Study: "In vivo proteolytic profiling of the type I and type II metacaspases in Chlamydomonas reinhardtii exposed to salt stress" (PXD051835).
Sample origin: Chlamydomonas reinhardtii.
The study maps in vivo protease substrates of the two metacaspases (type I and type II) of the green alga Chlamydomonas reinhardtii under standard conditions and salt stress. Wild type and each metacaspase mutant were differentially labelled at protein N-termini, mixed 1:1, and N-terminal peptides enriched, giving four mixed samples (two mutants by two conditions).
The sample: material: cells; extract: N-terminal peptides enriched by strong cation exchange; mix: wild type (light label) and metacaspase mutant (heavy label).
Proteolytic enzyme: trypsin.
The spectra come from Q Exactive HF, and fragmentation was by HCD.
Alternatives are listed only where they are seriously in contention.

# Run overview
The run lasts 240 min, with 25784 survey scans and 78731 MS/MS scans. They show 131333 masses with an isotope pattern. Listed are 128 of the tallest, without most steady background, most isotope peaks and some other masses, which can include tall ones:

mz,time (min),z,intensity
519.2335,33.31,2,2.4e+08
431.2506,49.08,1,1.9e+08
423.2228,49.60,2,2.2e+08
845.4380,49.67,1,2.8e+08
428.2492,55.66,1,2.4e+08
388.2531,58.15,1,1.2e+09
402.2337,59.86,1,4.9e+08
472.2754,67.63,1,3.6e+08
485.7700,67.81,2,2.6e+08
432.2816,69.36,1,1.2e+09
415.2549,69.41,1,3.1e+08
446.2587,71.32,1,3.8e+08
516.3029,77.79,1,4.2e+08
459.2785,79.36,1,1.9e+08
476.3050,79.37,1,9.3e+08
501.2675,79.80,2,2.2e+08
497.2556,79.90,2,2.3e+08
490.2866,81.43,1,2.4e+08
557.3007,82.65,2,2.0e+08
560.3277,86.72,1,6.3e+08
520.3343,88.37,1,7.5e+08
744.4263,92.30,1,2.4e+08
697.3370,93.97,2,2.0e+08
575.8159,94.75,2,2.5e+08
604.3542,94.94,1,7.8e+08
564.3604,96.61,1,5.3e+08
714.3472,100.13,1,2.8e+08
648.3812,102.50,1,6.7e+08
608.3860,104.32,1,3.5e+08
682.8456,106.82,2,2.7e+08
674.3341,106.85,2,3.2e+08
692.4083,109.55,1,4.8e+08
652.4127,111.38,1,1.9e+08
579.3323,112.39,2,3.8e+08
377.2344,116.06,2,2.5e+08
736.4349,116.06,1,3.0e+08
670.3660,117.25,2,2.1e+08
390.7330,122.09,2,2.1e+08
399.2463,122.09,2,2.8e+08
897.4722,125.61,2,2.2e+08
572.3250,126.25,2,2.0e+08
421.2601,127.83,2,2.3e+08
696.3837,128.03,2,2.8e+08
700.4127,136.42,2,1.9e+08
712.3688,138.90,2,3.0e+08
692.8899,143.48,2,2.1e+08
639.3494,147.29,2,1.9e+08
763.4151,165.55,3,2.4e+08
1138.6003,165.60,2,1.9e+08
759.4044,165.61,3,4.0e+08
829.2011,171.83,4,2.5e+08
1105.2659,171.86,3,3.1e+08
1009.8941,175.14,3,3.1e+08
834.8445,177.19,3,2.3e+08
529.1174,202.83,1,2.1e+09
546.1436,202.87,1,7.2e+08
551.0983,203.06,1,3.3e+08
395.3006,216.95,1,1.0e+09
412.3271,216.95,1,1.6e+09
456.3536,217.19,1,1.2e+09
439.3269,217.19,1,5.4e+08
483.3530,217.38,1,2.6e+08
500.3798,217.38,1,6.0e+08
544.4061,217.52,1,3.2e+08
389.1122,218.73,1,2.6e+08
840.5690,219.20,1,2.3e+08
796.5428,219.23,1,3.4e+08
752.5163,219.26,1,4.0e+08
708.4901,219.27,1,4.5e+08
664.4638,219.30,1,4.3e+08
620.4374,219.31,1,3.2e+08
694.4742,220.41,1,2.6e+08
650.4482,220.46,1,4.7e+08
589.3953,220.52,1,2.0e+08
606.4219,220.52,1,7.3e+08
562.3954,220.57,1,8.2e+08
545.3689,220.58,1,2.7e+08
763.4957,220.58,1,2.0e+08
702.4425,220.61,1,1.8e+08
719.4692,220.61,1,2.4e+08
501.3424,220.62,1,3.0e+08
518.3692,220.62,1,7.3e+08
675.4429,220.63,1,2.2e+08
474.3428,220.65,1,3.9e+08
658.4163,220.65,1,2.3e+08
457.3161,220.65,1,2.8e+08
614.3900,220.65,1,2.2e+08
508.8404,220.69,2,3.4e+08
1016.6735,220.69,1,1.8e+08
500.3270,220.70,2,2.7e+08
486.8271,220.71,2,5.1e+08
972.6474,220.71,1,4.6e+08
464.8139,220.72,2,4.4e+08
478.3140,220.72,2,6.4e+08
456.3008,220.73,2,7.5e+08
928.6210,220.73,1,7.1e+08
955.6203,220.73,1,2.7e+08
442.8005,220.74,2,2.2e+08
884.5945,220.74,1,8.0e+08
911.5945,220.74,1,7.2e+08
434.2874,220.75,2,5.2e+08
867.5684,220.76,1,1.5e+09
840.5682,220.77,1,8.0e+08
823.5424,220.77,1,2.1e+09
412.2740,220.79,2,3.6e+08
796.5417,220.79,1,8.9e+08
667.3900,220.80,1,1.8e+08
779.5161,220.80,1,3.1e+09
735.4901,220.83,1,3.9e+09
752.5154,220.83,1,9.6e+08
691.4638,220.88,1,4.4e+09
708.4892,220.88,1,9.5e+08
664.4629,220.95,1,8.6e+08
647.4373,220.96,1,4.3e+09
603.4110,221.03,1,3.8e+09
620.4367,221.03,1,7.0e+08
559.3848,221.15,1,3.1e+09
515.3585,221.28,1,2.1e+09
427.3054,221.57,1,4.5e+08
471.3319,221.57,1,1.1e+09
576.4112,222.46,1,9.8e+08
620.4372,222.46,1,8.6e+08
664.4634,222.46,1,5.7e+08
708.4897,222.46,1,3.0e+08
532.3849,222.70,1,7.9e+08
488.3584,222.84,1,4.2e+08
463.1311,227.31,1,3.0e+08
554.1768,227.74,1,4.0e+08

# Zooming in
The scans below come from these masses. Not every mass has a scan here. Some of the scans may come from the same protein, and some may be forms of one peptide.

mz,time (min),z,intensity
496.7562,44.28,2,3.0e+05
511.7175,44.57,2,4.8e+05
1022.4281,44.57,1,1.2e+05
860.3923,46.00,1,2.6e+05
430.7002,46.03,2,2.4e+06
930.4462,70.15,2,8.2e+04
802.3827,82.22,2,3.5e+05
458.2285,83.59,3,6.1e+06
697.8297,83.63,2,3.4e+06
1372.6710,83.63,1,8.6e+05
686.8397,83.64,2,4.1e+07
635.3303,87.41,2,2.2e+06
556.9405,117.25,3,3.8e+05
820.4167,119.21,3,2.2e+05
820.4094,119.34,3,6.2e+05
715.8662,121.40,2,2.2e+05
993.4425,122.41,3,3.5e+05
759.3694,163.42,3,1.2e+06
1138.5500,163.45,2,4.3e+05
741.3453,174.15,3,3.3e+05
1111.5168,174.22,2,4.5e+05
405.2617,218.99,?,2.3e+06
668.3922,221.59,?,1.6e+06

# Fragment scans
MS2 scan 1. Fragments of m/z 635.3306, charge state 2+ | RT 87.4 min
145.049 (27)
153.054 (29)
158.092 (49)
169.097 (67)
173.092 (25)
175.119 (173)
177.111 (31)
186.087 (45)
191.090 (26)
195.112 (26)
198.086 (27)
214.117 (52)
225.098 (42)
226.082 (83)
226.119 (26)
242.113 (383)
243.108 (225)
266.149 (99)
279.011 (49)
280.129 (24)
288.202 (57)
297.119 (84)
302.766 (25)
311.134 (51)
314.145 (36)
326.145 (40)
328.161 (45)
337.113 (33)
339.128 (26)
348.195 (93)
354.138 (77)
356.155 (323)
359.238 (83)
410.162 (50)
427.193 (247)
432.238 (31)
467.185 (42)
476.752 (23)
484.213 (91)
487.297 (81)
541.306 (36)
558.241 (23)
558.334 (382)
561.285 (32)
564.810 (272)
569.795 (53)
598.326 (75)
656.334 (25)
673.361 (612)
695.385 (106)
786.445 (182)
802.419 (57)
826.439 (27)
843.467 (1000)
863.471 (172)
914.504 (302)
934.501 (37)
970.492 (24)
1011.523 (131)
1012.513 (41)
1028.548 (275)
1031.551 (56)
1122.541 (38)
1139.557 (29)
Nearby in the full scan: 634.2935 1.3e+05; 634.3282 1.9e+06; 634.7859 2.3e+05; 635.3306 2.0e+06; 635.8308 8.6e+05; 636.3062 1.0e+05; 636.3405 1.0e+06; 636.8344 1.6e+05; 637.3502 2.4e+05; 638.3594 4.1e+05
First choice: [Acetyl]-AQNAGIDAQALR, near certain, 99%
From: MIF4G domain-containing protein (CHLRE_17g729250v5, A0A2K3CQV6)
Peak assignments: y(1)-NH3 at 158.092; y(1) at 175.119; int NA at 186.087; a(2) at 214.117; b(2) at 242.113; int QN at 243.108; y(2) at 288.202; int QNA at 314.145; a(3) at 328.161; b(3)-NH3 at 339.128; b(3) at 356.155; y(3) at 359.238; b(4)-NH3 at 410.162; b(4) at 427.193; b(5)-NH3 at 467.185; b(5) at 484.213; y(4) at 487.297; y(5)-NH3 at 541.306; y(5) at 558.334; y(11)-H2O++ at 569.795; y(6)-NH3 at 656.334; y(6) at 673.361; y(7) at 786.445; y(8)-NH3 at 826.439; y(8) at 843.467; y(9) at 914.504; y(10)-NH3 at 1011.523; y(10) at 1028.548

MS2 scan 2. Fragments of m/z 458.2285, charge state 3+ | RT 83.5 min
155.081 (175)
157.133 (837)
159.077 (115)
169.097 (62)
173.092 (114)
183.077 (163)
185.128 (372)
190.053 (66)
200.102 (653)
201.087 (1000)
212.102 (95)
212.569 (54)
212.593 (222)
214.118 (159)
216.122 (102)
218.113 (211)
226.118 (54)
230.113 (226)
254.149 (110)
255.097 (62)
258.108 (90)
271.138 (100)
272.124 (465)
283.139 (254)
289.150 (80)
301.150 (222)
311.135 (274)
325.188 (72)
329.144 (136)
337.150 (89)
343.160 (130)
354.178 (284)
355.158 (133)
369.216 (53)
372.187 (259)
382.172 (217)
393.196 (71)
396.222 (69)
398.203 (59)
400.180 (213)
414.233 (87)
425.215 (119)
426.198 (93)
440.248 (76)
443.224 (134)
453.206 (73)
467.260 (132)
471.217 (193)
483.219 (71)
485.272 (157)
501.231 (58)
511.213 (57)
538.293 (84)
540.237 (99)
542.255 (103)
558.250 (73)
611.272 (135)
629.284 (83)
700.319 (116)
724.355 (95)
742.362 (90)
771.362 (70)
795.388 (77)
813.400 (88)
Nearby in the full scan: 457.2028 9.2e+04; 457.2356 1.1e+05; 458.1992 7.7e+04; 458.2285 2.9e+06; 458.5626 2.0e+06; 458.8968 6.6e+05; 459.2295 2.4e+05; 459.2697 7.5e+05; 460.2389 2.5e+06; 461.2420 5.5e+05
First choice: ALSAAAAEGAAAEAQA, very likely, 90%
From: Thiamine thiazole synthase, chloroplastic (THI1, A8J9T5)
Peak assignments: a(2) at 157.133; int SA at 159.077; b(2) at 185.128; y(2)-H2O at 200.102; y(2)-NH3 at 201.087; int SAA-H2O at 212.102; int AAA at 214.118; y(2) at 218.113; int SAA at 230.113; b(3)-H2O at 254.149; int AEG at 258.108; y(3)-H2O at 271.138; y(3)-NH3 at 272.124; y(3) at 289.150; int SAAA at 301.150; int EAQ-H2O at 311.135; b(4)-H2O at 325.188; int EAQ at 329.144; int AAAE at 343.160; b(5)-H2O at 396.222; y(4)-H2O at 400.180; b(5) at 414.233; b(6)-H2O at 467.260; y(5)-H2O at 471.217; b(6) at 485.272; b(7)-H2O at 538.293; y(6)-H2O at 542.255; b(9)-H2O at 724.355; b(9) at 742.362; b(10)-H2O at 795.388; b(10) at 813.400

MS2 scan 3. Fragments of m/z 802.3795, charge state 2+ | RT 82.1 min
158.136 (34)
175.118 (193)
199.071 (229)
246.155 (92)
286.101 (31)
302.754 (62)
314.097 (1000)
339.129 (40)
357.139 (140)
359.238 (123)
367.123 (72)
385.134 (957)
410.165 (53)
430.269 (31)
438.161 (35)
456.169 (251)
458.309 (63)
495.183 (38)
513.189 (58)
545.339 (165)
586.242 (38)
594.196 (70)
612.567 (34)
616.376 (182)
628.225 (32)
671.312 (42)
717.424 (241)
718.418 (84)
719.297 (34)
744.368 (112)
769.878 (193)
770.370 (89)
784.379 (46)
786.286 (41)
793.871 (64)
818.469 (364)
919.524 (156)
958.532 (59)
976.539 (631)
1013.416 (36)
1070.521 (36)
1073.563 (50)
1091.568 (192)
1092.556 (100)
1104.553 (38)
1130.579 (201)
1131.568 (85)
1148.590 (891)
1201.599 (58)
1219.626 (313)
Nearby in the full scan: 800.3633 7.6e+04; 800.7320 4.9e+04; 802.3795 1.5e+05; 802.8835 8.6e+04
First choice: TN[Ammonia-loss]DAAGDGTTTASVLAR, likely, 75%
From: RuBisCO large subunit-binding protein subunit alpha, chloroplastic (Q42694), if the peptide is right
Peak assignments: y(1) at 175.118; b(2) at 199.071; y(2) at 246.155; a(3) at 286.101; b(3) at 314.097; a(4) at 357.139; y(3) at 359.238; b(4)-H2O at 367.123; b(4) at 385.134; b(5)-H2O at 438.161; b(5) at 456.169; y(4) at 458.309; b(6)-H2O at 495.183; b(6) at 513.189; y(5) at 545.339; y(6) at 616.376; b(7) at 628.225; y(7) at 717.424; b(9) at 786.286; p-NH3++ at 793.871; y(8) at 818.469; y(9) at 919.524; y(10)-H2O at 958.532; y(10) at 976.539; y(11)-H2O at 1073.563; y(11) at 1091.568; y(12)-H2O at 1130.579; y(12)-NH3 at 1131.568; y(12) at 1148.590; y(13)-H2O at 1201.599; y(13) at 1219.626

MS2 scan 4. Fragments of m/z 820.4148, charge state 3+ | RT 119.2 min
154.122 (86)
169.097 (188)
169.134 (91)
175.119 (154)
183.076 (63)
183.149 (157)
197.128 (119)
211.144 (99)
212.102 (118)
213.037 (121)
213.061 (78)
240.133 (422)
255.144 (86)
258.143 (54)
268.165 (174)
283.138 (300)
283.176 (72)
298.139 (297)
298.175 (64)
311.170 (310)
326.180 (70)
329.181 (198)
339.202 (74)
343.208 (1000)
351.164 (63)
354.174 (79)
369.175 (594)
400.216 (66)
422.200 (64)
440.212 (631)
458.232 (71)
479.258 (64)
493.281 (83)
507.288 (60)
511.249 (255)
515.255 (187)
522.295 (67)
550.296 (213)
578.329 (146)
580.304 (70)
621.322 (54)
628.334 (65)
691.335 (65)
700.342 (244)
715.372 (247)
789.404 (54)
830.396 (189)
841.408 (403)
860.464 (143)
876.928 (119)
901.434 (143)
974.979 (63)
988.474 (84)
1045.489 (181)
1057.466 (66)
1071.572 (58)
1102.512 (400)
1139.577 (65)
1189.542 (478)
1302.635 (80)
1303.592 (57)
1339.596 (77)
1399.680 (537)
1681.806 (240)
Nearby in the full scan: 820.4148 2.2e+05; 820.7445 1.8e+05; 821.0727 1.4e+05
First choice: [Acetyl]-SAPAAAPVAPGGAPLSGGSADSLGDPAR, near certain, 99%
From: molybdopterin molybdotransferase (CHLRE_06g282150v5, A8J236)
Peak assignments: int AP at 169.097; int PV-CO at 169.134; y(1) at 175.119; b(2)-H2O at 183.076; int PL-CO at 183.149; int PV at 197.128; int PL at 211.144; int PGG at 212.102; int APA at 240.133; int LSG at 258.143; int APV at 268.165; int APGG at 283.138; b(3) at 298.139; int PLS at 298.175; int APAA at 311.170; y(3)-NH3 at 326.180; int AAPV at 339.202; y(3) at 343.208; b(4)-H2O at 351.164; b(4) at 369.175; b(5)-H2O at 422.200; b(5) at 440.212; y(4) at 458.232; int PVAPGG at 479.258; int PAAAPV at 507.288; b(6) at 511.249; y(5) at 515.255; y(6) at 628.334; y(15)-H2O++ at 691.335; y(15)++ at 700.342; y(7) at 715.372; y(8) at 830.396; y(19)++ at 841.408; y(20)++ at 876.928; y(9) at 901.434; y(22)++ at 974.979; y(10) at 988.474; y(11) at 1045.489; y(12) at 1102.512; b(14)-H2O at 1139.577; y(13) at 1189.542; y(14) at 1302.635; y(15) at 1399.680; y(19) at 1681.806

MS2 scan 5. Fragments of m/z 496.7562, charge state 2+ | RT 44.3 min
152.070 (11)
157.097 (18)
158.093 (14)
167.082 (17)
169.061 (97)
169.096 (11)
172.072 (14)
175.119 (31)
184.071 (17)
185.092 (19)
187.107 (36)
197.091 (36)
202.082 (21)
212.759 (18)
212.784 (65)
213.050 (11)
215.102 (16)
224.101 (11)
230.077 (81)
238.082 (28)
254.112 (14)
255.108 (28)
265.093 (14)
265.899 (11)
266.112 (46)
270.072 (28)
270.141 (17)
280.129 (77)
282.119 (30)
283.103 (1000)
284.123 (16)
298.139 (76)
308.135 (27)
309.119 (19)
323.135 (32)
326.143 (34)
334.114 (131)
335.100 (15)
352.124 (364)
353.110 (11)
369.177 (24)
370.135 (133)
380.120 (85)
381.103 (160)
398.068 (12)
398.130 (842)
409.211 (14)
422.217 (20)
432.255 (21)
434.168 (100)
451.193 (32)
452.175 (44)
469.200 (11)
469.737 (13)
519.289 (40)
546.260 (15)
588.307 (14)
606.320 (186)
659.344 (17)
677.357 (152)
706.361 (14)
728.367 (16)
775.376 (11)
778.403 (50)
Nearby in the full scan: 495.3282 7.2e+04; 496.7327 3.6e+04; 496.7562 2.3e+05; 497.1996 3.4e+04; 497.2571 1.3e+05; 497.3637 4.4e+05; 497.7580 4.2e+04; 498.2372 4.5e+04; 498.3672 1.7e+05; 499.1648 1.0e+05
First choice: [Acetyl]-ATTASSSGLR, near certain, 99%
From: Uncharacterized protein (CHLRE_14g619250v5, A8HP09)
Peak assignments: y(1)-NH3 at 158.093; y(1) at 175.119; a(2) at 187.107; b(2)-H2O at 197.091; b(2) at 215.102; b(3)-H2O at 298.139; b(4)-H2O at 369.177; y(4) at 432.255; y(5) at 519.289; y(6)-H2O at 588.307; y(6) at 606.320; y(7)-H2O at 659.344; y(7) at 677.357; y(8) at 778.403

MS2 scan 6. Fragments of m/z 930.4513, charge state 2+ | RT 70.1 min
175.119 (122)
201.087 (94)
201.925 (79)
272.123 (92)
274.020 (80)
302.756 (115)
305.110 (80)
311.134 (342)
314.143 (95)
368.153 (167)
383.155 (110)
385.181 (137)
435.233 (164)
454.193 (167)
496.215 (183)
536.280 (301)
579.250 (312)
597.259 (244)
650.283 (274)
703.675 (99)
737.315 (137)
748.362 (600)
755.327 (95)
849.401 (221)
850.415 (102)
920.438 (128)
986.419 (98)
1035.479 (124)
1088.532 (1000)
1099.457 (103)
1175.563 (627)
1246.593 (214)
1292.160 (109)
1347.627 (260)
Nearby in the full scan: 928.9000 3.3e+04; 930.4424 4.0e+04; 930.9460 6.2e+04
First choice: QAQGQTASPAATPDTPYR, near certain, 99%
From: Endonuclease/exonuclease/phosphatase domain-containing protein (CHLRE_07g330900v5, A0A2K3DJY3)
Peak assignments: y(1) at 175.119; b(3)-NH3 at 311.134; int QGQ at 314.143; b(4)-NH3 at 368.153; b(4) at 385.181; y(3) at 435.233; b(5)-NH3 at 496.215; y(4) at 536.280; b(6)-NH3 at 597.259; y(6) at 748.362; b(8)-NH3 at 755.327; y(7) at 849.401; y(8) at 920.438; y(10) at 1088.532; y(11) at 1175.563; y(12) at 1246.593; y(13) at 1347.627

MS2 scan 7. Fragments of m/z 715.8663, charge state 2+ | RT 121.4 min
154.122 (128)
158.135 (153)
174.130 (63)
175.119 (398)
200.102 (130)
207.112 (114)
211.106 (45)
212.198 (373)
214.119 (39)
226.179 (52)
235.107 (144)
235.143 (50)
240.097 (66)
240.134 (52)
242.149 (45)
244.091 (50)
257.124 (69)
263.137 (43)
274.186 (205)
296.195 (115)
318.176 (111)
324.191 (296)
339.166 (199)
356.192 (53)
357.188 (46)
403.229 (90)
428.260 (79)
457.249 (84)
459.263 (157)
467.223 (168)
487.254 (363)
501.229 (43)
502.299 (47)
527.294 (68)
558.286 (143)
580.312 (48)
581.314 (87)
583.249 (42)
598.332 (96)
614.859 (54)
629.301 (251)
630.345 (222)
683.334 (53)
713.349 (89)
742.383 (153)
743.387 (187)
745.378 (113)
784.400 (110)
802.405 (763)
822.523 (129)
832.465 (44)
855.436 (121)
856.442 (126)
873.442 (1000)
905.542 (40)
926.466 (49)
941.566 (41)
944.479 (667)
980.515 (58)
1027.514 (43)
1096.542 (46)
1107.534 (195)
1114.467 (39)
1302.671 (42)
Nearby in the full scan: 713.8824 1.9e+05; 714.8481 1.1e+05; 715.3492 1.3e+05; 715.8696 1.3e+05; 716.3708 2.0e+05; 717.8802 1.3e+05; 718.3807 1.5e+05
First choice: [Gln->pyro-Glu]-QLVYAAGDQVEVR, near certain, 99%
From: Uncharacterized protein (CHLRE_10g424550v5, A8ICA5)
Peak assignments: y(1) at 175.119; int AAG at 200.102; b(2)-H2O at 207.112; int YA at 235.107; int VY-CO at 235.143; int DQ at 244.091; int VY at 263.137; y(2) at 274.186; a(3) at 296.195; b(3) at 324.191; y(3) at 403.229; a(4) at 459.263; b(4) at 487.254; y(4) at 502.299; b(5) at 558.286; y(6) at 745.378; y(7)-H2O at 784.400; y(7) at 802.405; y(8)-H2O at 855.436; y(8)-H2O isotope at 856.442; y(8) at 873.442; y(9)-H2O at 926.466; y(9) at 944.479; y(10) at 1107.534; y(12)-NH3 at 1302.671

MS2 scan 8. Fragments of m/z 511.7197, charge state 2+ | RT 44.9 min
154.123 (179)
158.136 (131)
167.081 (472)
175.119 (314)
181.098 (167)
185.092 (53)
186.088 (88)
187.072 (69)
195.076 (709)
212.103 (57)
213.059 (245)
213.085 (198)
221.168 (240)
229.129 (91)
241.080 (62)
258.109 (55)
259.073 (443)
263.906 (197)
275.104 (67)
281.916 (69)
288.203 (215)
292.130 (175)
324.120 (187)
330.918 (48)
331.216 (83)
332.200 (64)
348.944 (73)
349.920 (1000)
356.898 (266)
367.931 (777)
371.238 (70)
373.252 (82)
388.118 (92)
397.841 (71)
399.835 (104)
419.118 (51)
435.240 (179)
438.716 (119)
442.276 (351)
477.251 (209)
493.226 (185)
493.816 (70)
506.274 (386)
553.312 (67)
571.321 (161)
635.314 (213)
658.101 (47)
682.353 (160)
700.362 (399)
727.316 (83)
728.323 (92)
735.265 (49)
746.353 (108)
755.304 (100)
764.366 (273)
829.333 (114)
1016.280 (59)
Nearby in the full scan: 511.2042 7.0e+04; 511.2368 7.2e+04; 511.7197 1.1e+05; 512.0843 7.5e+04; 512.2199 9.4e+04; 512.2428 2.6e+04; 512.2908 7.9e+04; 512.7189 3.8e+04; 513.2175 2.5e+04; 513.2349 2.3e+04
First choice: [Gln->pyro-Glu]-QM[Oxidation]EEAM[Oxidation]IR, near certain, 99%
From: J domain-containing protein (CHLRE_06g260350v5, A0A2K3DMQ4)
Peak assignments: y(1) at 175.119; b(2)-CH4SO at 195.076; b(2) at 259.073; y(2) at 288.203; b(3)-CH4SO at 324.120; y(3)-CH4SO at 371.238; b(3) at 388.118; y(3) at 435.240; y(4)-CH4SO at 442.276; y(4) at 506.274; y(5)-CH4SO at 571.321; y(5) at 635.314; y(6)-CH4SO at 700.362; y(6)-H2O at 746.353; y(6) at 764.366

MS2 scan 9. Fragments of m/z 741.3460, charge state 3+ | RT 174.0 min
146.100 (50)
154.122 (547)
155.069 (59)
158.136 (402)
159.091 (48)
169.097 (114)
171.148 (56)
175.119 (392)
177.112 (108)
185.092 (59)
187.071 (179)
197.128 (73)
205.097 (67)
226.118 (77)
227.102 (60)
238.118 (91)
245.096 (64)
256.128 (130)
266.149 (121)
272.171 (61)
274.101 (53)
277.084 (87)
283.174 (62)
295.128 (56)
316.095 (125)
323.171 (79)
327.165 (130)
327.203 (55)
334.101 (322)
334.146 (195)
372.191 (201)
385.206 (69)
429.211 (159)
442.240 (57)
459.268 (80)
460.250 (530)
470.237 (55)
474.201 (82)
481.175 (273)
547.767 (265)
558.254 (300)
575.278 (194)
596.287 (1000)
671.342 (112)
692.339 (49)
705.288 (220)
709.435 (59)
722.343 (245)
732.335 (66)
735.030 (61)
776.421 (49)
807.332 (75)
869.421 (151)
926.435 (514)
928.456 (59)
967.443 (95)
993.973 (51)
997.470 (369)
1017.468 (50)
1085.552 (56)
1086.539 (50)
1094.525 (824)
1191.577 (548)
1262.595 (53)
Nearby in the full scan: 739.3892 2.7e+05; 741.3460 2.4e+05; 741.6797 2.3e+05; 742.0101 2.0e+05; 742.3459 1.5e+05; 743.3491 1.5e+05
First choice: [Gln->pyro-Glu]-QLFGEM[Oxidation]PSAAPPAGFFDGVER, near certain, 99%
From: Flagellar radial spoke protein 5 (RSP5, Q27YU7)
Peak assignments: int AP at 169.097; y(1) at 175.119; int PS at 185.092; int GE at 187.071; a(2) at 197.128; int FG at 205.097; int PAG at 226.118; int PSA-H2O at 238.118; int M[Oxidation]P at 245.096; int PSA at 256.128; int APP at 266.149; int EM[Oxidation] at 277.084; int PPAG at 323.171; int PSAA at 327.165; b(3) at 372.191; b(4) at 429.211; y(4)-H2O at 442.240; y(4) at 460.250; int PPAGF at 470.237; int FGEM[Oxidation] at 481.175; y(10)++ at 547.767; b(5) at 558.254; y(5) at 575.278; y(11)++ at 596.287; b(6) at 705.288; y(6) at 722.343; y(7) at 869.421; y(8) at 926.435; y(9) at 997.470; y(10) at 1094.525; y(11) at 1191.577

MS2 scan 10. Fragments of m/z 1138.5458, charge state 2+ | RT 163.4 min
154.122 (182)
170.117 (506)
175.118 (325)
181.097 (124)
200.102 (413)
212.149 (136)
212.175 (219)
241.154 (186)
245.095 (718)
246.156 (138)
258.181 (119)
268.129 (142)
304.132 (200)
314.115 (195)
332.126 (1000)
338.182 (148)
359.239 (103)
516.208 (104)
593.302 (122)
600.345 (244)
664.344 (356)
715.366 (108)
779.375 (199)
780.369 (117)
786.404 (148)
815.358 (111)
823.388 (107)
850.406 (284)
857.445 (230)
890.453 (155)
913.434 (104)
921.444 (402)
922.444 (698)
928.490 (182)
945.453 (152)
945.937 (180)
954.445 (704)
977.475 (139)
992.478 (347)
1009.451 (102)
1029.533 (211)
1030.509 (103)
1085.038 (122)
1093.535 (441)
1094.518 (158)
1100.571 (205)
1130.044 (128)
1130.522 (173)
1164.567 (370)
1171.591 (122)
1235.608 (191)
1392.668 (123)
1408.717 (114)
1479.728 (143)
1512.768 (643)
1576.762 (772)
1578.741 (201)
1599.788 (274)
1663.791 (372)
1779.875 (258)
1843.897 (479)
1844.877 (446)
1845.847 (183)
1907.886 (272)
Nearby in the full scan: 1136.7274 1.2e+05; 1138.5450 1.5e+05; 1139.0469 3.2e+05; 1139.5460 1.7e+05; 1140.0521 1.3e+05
First choice: RVAQPMSPSSAATAAADASM[Oxidation]LAR, near certain, 99%
From: Thiamine thiazole synthase, chloroplastic (THI1, A8J9T5)
Peak assignments: y(1) at 175.118; y(2) at 246.156; y(3) at 359.239; y(5) at 593.302; y(6)-CH4SO at 600.345; y(6) at 664.344; y(7) at 779.375; y(8)-CH4SO at 786.404; y(8) at 850.406; y(9)-CH4SO at 857.445; y(9) at 921.444; y(10) at 992.478; y(11)-CH4SO at 1029.533; y(11) at 1093.535; y(12)-CH4SO at 1100.571; p-NH3++ at 1130.044; y(12) at 1164.567; y(13) at 1235.608; b(16)-H2O at 1479.728

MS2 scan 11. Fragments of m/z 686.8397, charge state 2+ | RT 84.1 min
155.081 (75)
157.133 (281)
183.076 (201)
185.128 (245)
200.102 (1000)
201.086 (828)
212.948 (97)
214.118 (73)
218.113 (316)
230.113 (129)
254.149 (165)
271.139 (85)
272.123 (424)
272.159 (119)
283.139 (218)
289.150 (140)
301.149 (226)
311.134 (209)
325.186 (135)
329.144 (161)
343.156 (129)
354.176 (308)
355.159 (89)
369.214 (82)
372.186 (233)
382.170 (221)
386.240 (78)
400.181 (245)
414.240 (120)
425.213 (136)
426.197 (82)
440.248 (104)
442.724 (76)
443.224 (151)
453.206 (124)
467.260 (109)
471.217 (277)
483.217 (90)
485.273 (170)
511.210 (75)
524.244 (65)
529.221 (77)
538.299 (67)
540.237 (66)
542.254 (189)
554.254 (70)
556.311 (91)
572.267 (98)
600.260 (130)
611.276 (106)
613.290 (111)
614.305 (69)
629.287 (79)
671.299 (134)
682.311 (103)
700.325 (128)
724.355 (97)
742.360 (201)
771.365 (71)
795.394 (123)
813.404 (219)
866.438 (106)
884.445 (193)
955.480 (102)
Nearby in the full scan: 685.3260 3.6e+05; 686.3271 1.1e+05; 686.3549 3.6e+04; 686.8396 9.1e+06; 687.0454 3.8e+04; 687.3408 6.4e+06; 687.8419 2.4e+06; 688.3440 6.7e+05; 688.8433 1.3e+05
The same neutral mass as scan 2, at another charge. Shared peaks include scan 2's b(2), b(6), b(9), b(10), y(2) and y(3).
First choice: ALSAAAAEGAAAEAQA, near certain, 99%
From: Thiamine thiazole synthase, chloroplastic (THI1, A8J9T5)
Peak assignments: a(2) at 157.133; b(2) at 185.128; y(2)-H2O at 200.102; y(2)-NH3 at 201.086; int AAA at 214.118; y(2) at 218.113; int SAA at 230.113; b(3)-H2O at 254.149; y(3)-H2O at 271.139; y(3)-NH3 at 272.123; b(3) at 272.159; y(3) at 289.150; int SAAA at 301.149; int EAQ-H2O at 311.134; b(4)-H2O at 325.186; int EAQ at 329.144; y(4)-H2O at 400.181; b(6)-H2O at 467.260; y(5)-H2O at 471.217; b(6) at 485.273; b(7)-H2O at 538.299; y(6)-H2O at 542.254; b(7) at 556.311; y(7)-H2O at 613.290; y(8)-NH3 at 671.299; b(9)-H2O at 724.355; b(9) at 742.360; b(10)-H2O at 795.394; b(10) at 813.404; b(11)-H2O at 866.438; b(11) at 884.445; b(12) at 955.480

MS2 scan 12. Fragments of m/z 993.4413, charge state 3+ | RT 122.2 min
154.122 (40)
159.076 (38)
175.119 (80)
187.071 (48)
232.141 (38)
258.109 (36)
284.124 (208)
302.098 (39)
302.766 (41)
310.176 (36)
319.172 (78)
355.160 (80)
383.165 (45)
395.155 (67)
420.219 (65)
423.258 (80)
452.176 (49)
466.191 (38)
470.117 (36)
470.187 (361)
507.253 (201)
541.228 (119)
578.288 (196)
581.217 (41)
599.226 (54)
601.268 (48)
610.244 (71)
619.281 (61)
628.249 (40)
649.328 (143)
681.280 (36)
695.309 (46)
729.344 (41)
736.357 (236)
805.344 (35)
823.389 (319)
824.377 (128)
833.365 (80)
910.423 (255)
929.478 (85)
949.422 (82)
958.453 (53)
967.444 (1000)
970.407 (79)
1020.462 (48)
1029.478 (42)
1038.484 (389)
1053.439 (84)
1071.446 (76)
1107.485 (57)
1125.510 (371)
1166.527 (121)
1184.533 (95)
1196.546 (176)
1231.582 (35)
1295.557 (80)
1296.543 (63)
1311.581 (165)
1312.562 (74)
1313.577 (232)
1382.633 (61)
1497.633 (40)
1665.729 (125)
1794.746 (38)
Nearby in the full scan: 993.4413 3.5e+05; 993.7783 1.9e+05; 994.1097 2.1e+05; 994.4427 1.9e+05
First choice: ASQGGAFGM[Oxidation]FTIEPADADASAGSSSAASTSGR, near certain, 99%
From: Uncharacterized protein (CHLRE_06g308450v5, A0A2K3DRH6)
Peak assignments: b(2) at 159.076; y(1) at 175.119; int AD at 187.071; y(2) at 232.141; int ADA at 258.109; int PAD at 284.124; int DAD at 302.098; y(3) at 319.172; int PADA at 355.160; b(5)-H2O at 383.165; y(4) at 420.219; int PADAD at 470.187; y(5) at 507.253; int PADADA at 541.228; y(6) at 578.288; b(7)-H2O at 601.268; b(7) at 619.281; y(7) at 649.328; y(8) at 736.357; y(9) at 823.389; y(19)++ at 833.365; y(10) at 910.423; y(11)-H2O at 949.422; y(11) at 967.444; b(10) at 970.407; y(12)-H2O at 1020.462; y(12) at 1038.484; b(11)-H2O at 1053.439; b(11) at 1071.446; y(13)-H2O at 1107.485; y(13) at 1125.510; b(12)-H2O at 1166.527; b(12) at 1184.533; y(14) at 1196.546; b(13)-H2O at 1295.557; b(13)-NH3 at 1296.543; y(15) at 1311.581; b(13) at 1313.577; y(16) at 1382.633; y(17) at 1497.633; y(19) at 1665.729; y(20) at 1794.746

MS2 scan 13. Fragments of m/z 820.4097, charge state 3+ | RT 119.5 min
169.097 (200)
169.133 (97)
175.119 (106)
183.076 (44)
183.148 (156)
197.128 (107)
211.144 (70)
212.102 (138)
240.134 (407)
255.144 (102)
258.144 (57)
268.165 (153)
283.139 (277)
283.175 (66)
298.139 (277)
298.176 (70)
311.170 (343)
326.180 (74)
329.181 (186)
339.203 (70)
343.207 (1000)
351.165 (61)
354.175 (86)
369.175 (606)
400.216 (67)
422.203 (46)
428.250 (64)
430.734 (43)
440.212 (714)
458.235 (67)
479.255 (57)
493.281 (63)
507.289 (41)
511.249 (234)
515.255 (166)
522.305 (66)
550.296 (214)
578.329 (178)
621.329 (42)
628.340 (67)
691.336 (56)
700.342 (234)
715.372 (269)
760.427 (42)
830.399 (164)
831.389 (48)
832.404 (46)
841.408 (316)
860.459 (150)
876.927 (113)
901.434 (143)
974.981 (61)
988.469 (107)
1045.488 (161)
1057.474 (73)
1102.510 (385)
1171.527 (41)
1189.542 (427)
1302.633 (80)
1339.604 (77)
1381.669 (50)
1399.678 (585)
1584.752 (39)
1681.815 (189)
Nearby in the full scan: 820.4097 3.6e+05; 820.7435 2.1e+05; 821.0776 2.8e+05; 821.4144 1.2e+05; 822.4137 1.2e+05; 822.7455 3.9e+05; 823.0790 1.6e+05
The same precursor as scan 4 and at about the same time. Recurring here: that scan's y(13), y(14), y(15), y(15)++, y(19), y(19)++, y(20)++ and y(22)++.
First choice: [Acetyl]-SAPAAAPVAPGGAPLSGGSADSLGDPAR, near certain, 99%
From: molybdopterin molybdotransferase (CHLRE_06g282150v5, A8J236)
Peak assignments: int AP at 169.097; int PV-CO at 169.133; y(1) at 175.119; b(2)-H2O at 183.076; int PL-CO at 183.148; int PV at 197.128; int PL at 211.144; int PGG at 212.102; int APA at 240.134; int LSG at 258.144; int APV at 268.165; int APGG at 283.139; b(3) at 298.139; int PLS at 298.176; int APAA at 311.170; y(3)-NH3 at 326.180; int AAPV at 339.203; y(3) at 343.207; b(4)-H2O at 351.165; b(4) at 369.175; b(5)-H2O at 422.203; b(5) at 440.212; y(4) at 458.235; int PAAAPV at 507.289; b(6) at 511.249; y(5) at 515.255; y(6) at 628.340; y(15)-H2O++ at 691.336; y(15)++ at 700.342; y(7) at 715.372; y(8) at 830.399; y(19)-H2O++ at 832.404; y(19)++ at 841.408; y(20)++ at 876.927; y(9) at 901.434; y(22)++ at 974.981; y(10) at 988.469; y(11) at 1045.488; y(12) at 1102.510; y(13)-H2O at 1171.527; y(13) at 1189.542; y(14) at 1302.633; y(15)-H2O at 1381.669; y(15) at 1399.678; y(18) at 1584.752; y(19) at 1681.815

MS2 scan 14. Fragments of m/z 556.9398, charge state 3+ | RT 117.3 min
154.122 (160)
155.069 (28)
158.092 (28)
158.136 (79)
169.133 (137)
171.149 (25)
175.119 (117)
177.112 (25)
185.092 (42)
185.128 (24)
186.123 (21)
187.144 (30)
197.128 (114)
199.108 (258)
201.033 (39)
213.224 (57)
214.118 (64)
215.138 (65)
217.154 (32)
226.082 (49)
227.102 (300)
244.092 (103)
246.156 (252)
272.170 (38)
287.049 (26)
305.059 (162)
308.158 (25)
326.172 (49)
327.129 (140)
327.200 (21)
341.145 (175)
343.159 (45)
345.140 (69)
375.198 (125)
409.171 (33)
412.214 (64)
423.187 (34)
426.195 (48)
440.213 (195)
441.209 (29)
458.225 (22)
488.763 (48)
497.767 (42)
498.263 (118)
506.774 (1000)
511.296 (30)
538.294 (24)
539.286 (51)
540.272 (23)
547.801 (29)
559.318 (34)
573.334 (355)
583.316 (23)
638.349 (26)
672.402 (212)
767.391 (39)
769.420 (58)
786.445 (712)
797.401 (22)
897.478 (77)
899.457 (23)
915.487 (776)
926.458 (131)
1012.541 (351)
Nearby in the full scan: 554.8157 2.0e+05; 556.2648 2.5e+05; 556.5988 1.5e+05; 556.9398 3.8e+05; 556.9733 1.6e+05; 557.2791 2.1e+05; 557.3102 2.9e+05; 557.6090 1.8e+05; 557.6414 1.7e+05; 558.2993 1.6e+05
First choice: [Acetyl]-AAEPSPDTEAVLEAAR, toss-up, 50%
From: Uncharacterized protein (CHLRE_08g359650v5, A0A2K3DGD0), if the peptide is right
Peak assignments: y(1)-NH3 at 158.092; y(1) at 175.119; b(2) at 185.092; y(2) at 246.156; y(5) at 559.318

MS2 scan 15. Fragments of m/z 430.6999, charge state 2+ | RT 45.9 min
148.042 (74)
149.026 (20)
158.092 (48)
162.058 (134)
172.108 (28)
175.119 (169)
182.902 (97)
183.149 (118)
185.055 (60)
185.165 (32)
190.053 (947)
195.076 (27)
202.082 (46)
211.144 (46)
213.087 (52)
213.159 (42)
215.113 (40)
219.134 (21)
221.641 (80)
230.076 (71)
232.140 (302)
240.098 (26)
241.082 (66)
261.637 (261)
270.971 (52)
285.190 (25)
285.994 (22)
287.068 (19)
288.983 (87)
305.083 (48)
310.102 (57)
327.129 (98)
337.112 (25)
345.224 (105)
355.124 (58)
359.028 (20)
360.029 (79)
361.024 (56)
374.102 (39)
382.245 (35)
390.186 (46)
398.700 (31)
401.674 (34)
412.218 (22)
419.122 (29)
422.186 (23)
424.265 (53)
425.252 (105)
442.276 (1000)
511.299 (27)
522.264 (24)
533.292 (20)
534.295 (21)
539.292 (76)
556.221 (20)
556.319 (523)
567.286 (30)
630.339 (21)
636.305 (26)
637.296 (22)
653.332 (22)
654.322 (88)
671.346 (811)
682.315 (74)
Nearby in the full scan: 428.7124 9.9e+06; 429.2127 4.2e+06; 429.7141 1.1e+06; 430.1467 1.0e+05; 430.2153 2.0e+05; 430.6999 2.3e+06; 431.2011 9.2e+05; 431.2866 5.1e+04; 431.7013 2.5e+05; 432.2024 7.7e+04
First choice: [Acetyl]-M[Oxidation]DNPIGR, near certain, 99%
From: Uncharacterized protein (CHLRE_12g518851v5, A0A2K3D3Y5)
Peak assignments: y(1)-NH3 at 158.092; a(1) at 162.058; y(1) at 175.119; int PI-CO at 183.149; b(1) at 190.053; int DN-CO at 202.082; int PI at 211.144; y(2)-NH3 at 215.113; y(4)++ at 221.641; int DN at 230.076; y(2) at 232.140; b(2)-CH4SO at 241.082; b(2)-H2O at 287.068; b(2) at 305.083; int DNP at 327.129; y(3) at 345.224; b(3)-CH4SO at 355.124; p-CH4SO++ at 398.700; b(3) at 419.122; p-NH3++ at 422.186; y(4)-H2O at 424.265; y(4)-NH3 at 425.252; y(4) at 442.276; y(5)-NH3 at 539.292; y(5) at 556.319; y(6)-H2O at 653.332; y(6)-NH3 at 654.322; y(6) at 671.346

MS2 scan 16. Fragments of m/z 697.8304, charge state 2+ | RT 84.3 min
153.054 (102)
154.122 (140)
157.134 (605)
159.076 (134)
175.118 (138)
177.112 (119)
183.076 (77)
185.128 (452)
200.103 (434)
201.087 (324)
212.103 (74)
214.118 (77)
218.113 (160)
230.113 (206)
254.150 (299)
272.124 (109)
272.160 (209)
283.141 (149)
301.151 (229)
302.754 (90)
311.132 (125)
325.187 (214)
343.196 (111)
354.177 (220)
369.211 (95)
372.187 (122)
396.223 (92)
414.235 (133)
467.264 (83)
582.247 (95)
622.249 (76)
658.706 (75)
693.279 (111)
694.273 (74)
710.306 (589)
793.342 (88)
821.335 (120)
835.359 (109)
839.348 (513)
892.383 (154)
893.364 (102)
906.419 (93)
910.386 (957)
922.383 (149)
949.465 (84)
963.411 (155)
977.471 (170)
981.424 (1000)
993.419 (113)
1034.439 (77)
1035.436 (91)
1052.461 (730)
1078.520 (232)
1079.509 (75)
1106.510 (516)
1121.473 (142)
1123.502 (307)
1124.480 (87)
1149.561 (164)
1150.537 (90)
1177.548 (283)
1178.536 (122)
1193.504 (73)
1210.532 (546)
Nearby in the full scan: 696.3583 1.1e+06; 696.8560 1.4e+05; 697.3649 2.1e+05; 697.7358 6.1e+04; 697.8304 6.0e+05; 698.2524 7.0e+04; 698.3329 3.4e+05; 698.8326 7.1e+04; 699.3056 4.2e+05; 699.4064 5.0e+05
First choice: no peptide assigned

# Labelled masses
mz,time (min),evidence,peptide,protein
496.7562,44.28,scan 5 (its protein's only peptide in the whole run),[Acetyl]-ATTASSSGLR,Uncharacterized protein (A8HP09) (rests on one peptide)
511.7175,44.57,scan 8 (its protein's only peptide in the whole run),[Gln->pyro-Glu]-QM[Oxidation]EEAM[Oxidation]IR,J domain-containing protein (A0A2K3DMQ4) (rests on one peptide)
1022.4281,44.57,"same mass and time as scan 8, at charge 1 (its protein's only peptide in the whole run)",[Gln->pyro-Glu]-QM[Oxidation]EEAM[Oxidation]IR,J domain-containing protein (A0A2K3DMQ4) (rests on one peptide)
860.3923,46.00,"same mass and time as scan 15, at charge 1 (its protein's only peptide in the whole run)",[Acetyl]-M[Oxidation]DNPIGR,Uncharacterized protein (A0A2K3D3Y5) (rests on one peptide)
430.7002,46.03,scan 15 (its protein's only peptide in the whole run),[Acetyl]-M[Oxidation]DNPIGR,Uncharacterized protein (A0A2K3D3Y5) (rests on one peptide)
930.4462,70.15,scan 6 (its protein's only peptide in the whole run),QAQGQTASPAATPDTPYR,Endonuclease/exonuclease/phosphatase domain-containing protein (A0A2K3DJY3) (rests on one peptide)
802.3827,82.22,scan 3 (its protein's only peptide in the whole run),TN[Ammonia-loss]DAAGDGTTTASVLAR (uncertain),"RuBisCO large subunit-binding protein subunit alpha, chloroplastic (Q42694), if the peptide is right (rests on one peptide)"
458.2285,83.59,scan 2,ALSAAAAEGAAAEAQA,THI1
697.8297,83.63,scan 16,unassigned,-
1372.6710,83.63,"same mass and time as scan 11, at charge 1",ALSAAAAEGAAAEAQA,THI1
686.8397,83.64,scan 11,ALSAAAAEGAAAEAQA,THI1
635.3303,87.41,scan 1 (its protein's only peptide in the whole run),[Acetyl]-AQNAGIDAQALR,MIF4G domain-containing protein (A0A2K3CQV6) (rests on one peptide)
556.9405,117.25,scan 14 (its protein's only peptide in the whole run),[Acetyl]-AAEPSPDTEAVLEAAR (uncertain),"Uncharacterized protein (A0A2K3DGD0), if the peptide is right (rests on one peptide)"
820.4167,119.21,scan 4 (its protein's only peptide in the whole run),[Acetyl]-SAPAAAPVAPGGAPLSGGSADSLGDPAR,molybdopterin molybdotransferase (A8J236) (rests on one peptide)
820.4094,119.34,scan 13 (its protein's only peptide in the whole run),[Acetyl]-SAPAAAPVAPGGAPLSGGSADSLGDPAR,molybdopterin molybdotransferase (A8J236) (rests on one peptide)
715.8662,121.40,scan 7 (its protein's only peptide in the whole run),[Gln->pyro-Glu]-QLVYAAGDQVEVR,Uncharacterized protein (A8ICA5) (rests on one peptide)
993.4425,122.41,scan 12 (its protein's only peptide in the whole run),ASQGGAFGM[Oxidation]FTIEPADADASAGSSSAASTSGR,Uncharacterized protein (A0A2K3DRH6) (rests on one peptide)
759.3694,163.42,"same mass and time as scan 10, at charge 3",RVAQPMSPSSAATAAADASM[Oxidation]LAR,THI1
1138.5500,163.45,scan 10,RVAQPMSPSSAATAAADASM[Oxidation]LAR,THI1
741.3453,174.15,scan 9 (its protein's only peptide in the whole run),[Gln->pyro-Glu]-QLFGEM[Oxidation]PSAAPPAGFFDGVER,RSP5 (rests on one peptide)
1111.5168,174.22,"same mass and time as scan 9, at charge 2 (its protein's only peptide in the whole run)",[Gln->pyro-Glu]-QLFGEM[Oxidation]PSAAPPAGFFDGVER,RSP5 (rests on one peptide)
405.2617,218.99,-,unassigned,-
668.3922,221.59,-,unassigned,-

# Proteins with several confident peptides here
- Scans 2, 10 and 11: 2 peptides of Thiamine thiazole synthase, chloroplastic (THI1, A8J9T5). These scans cover residues 29-51 and 342-357 of its 357 residues.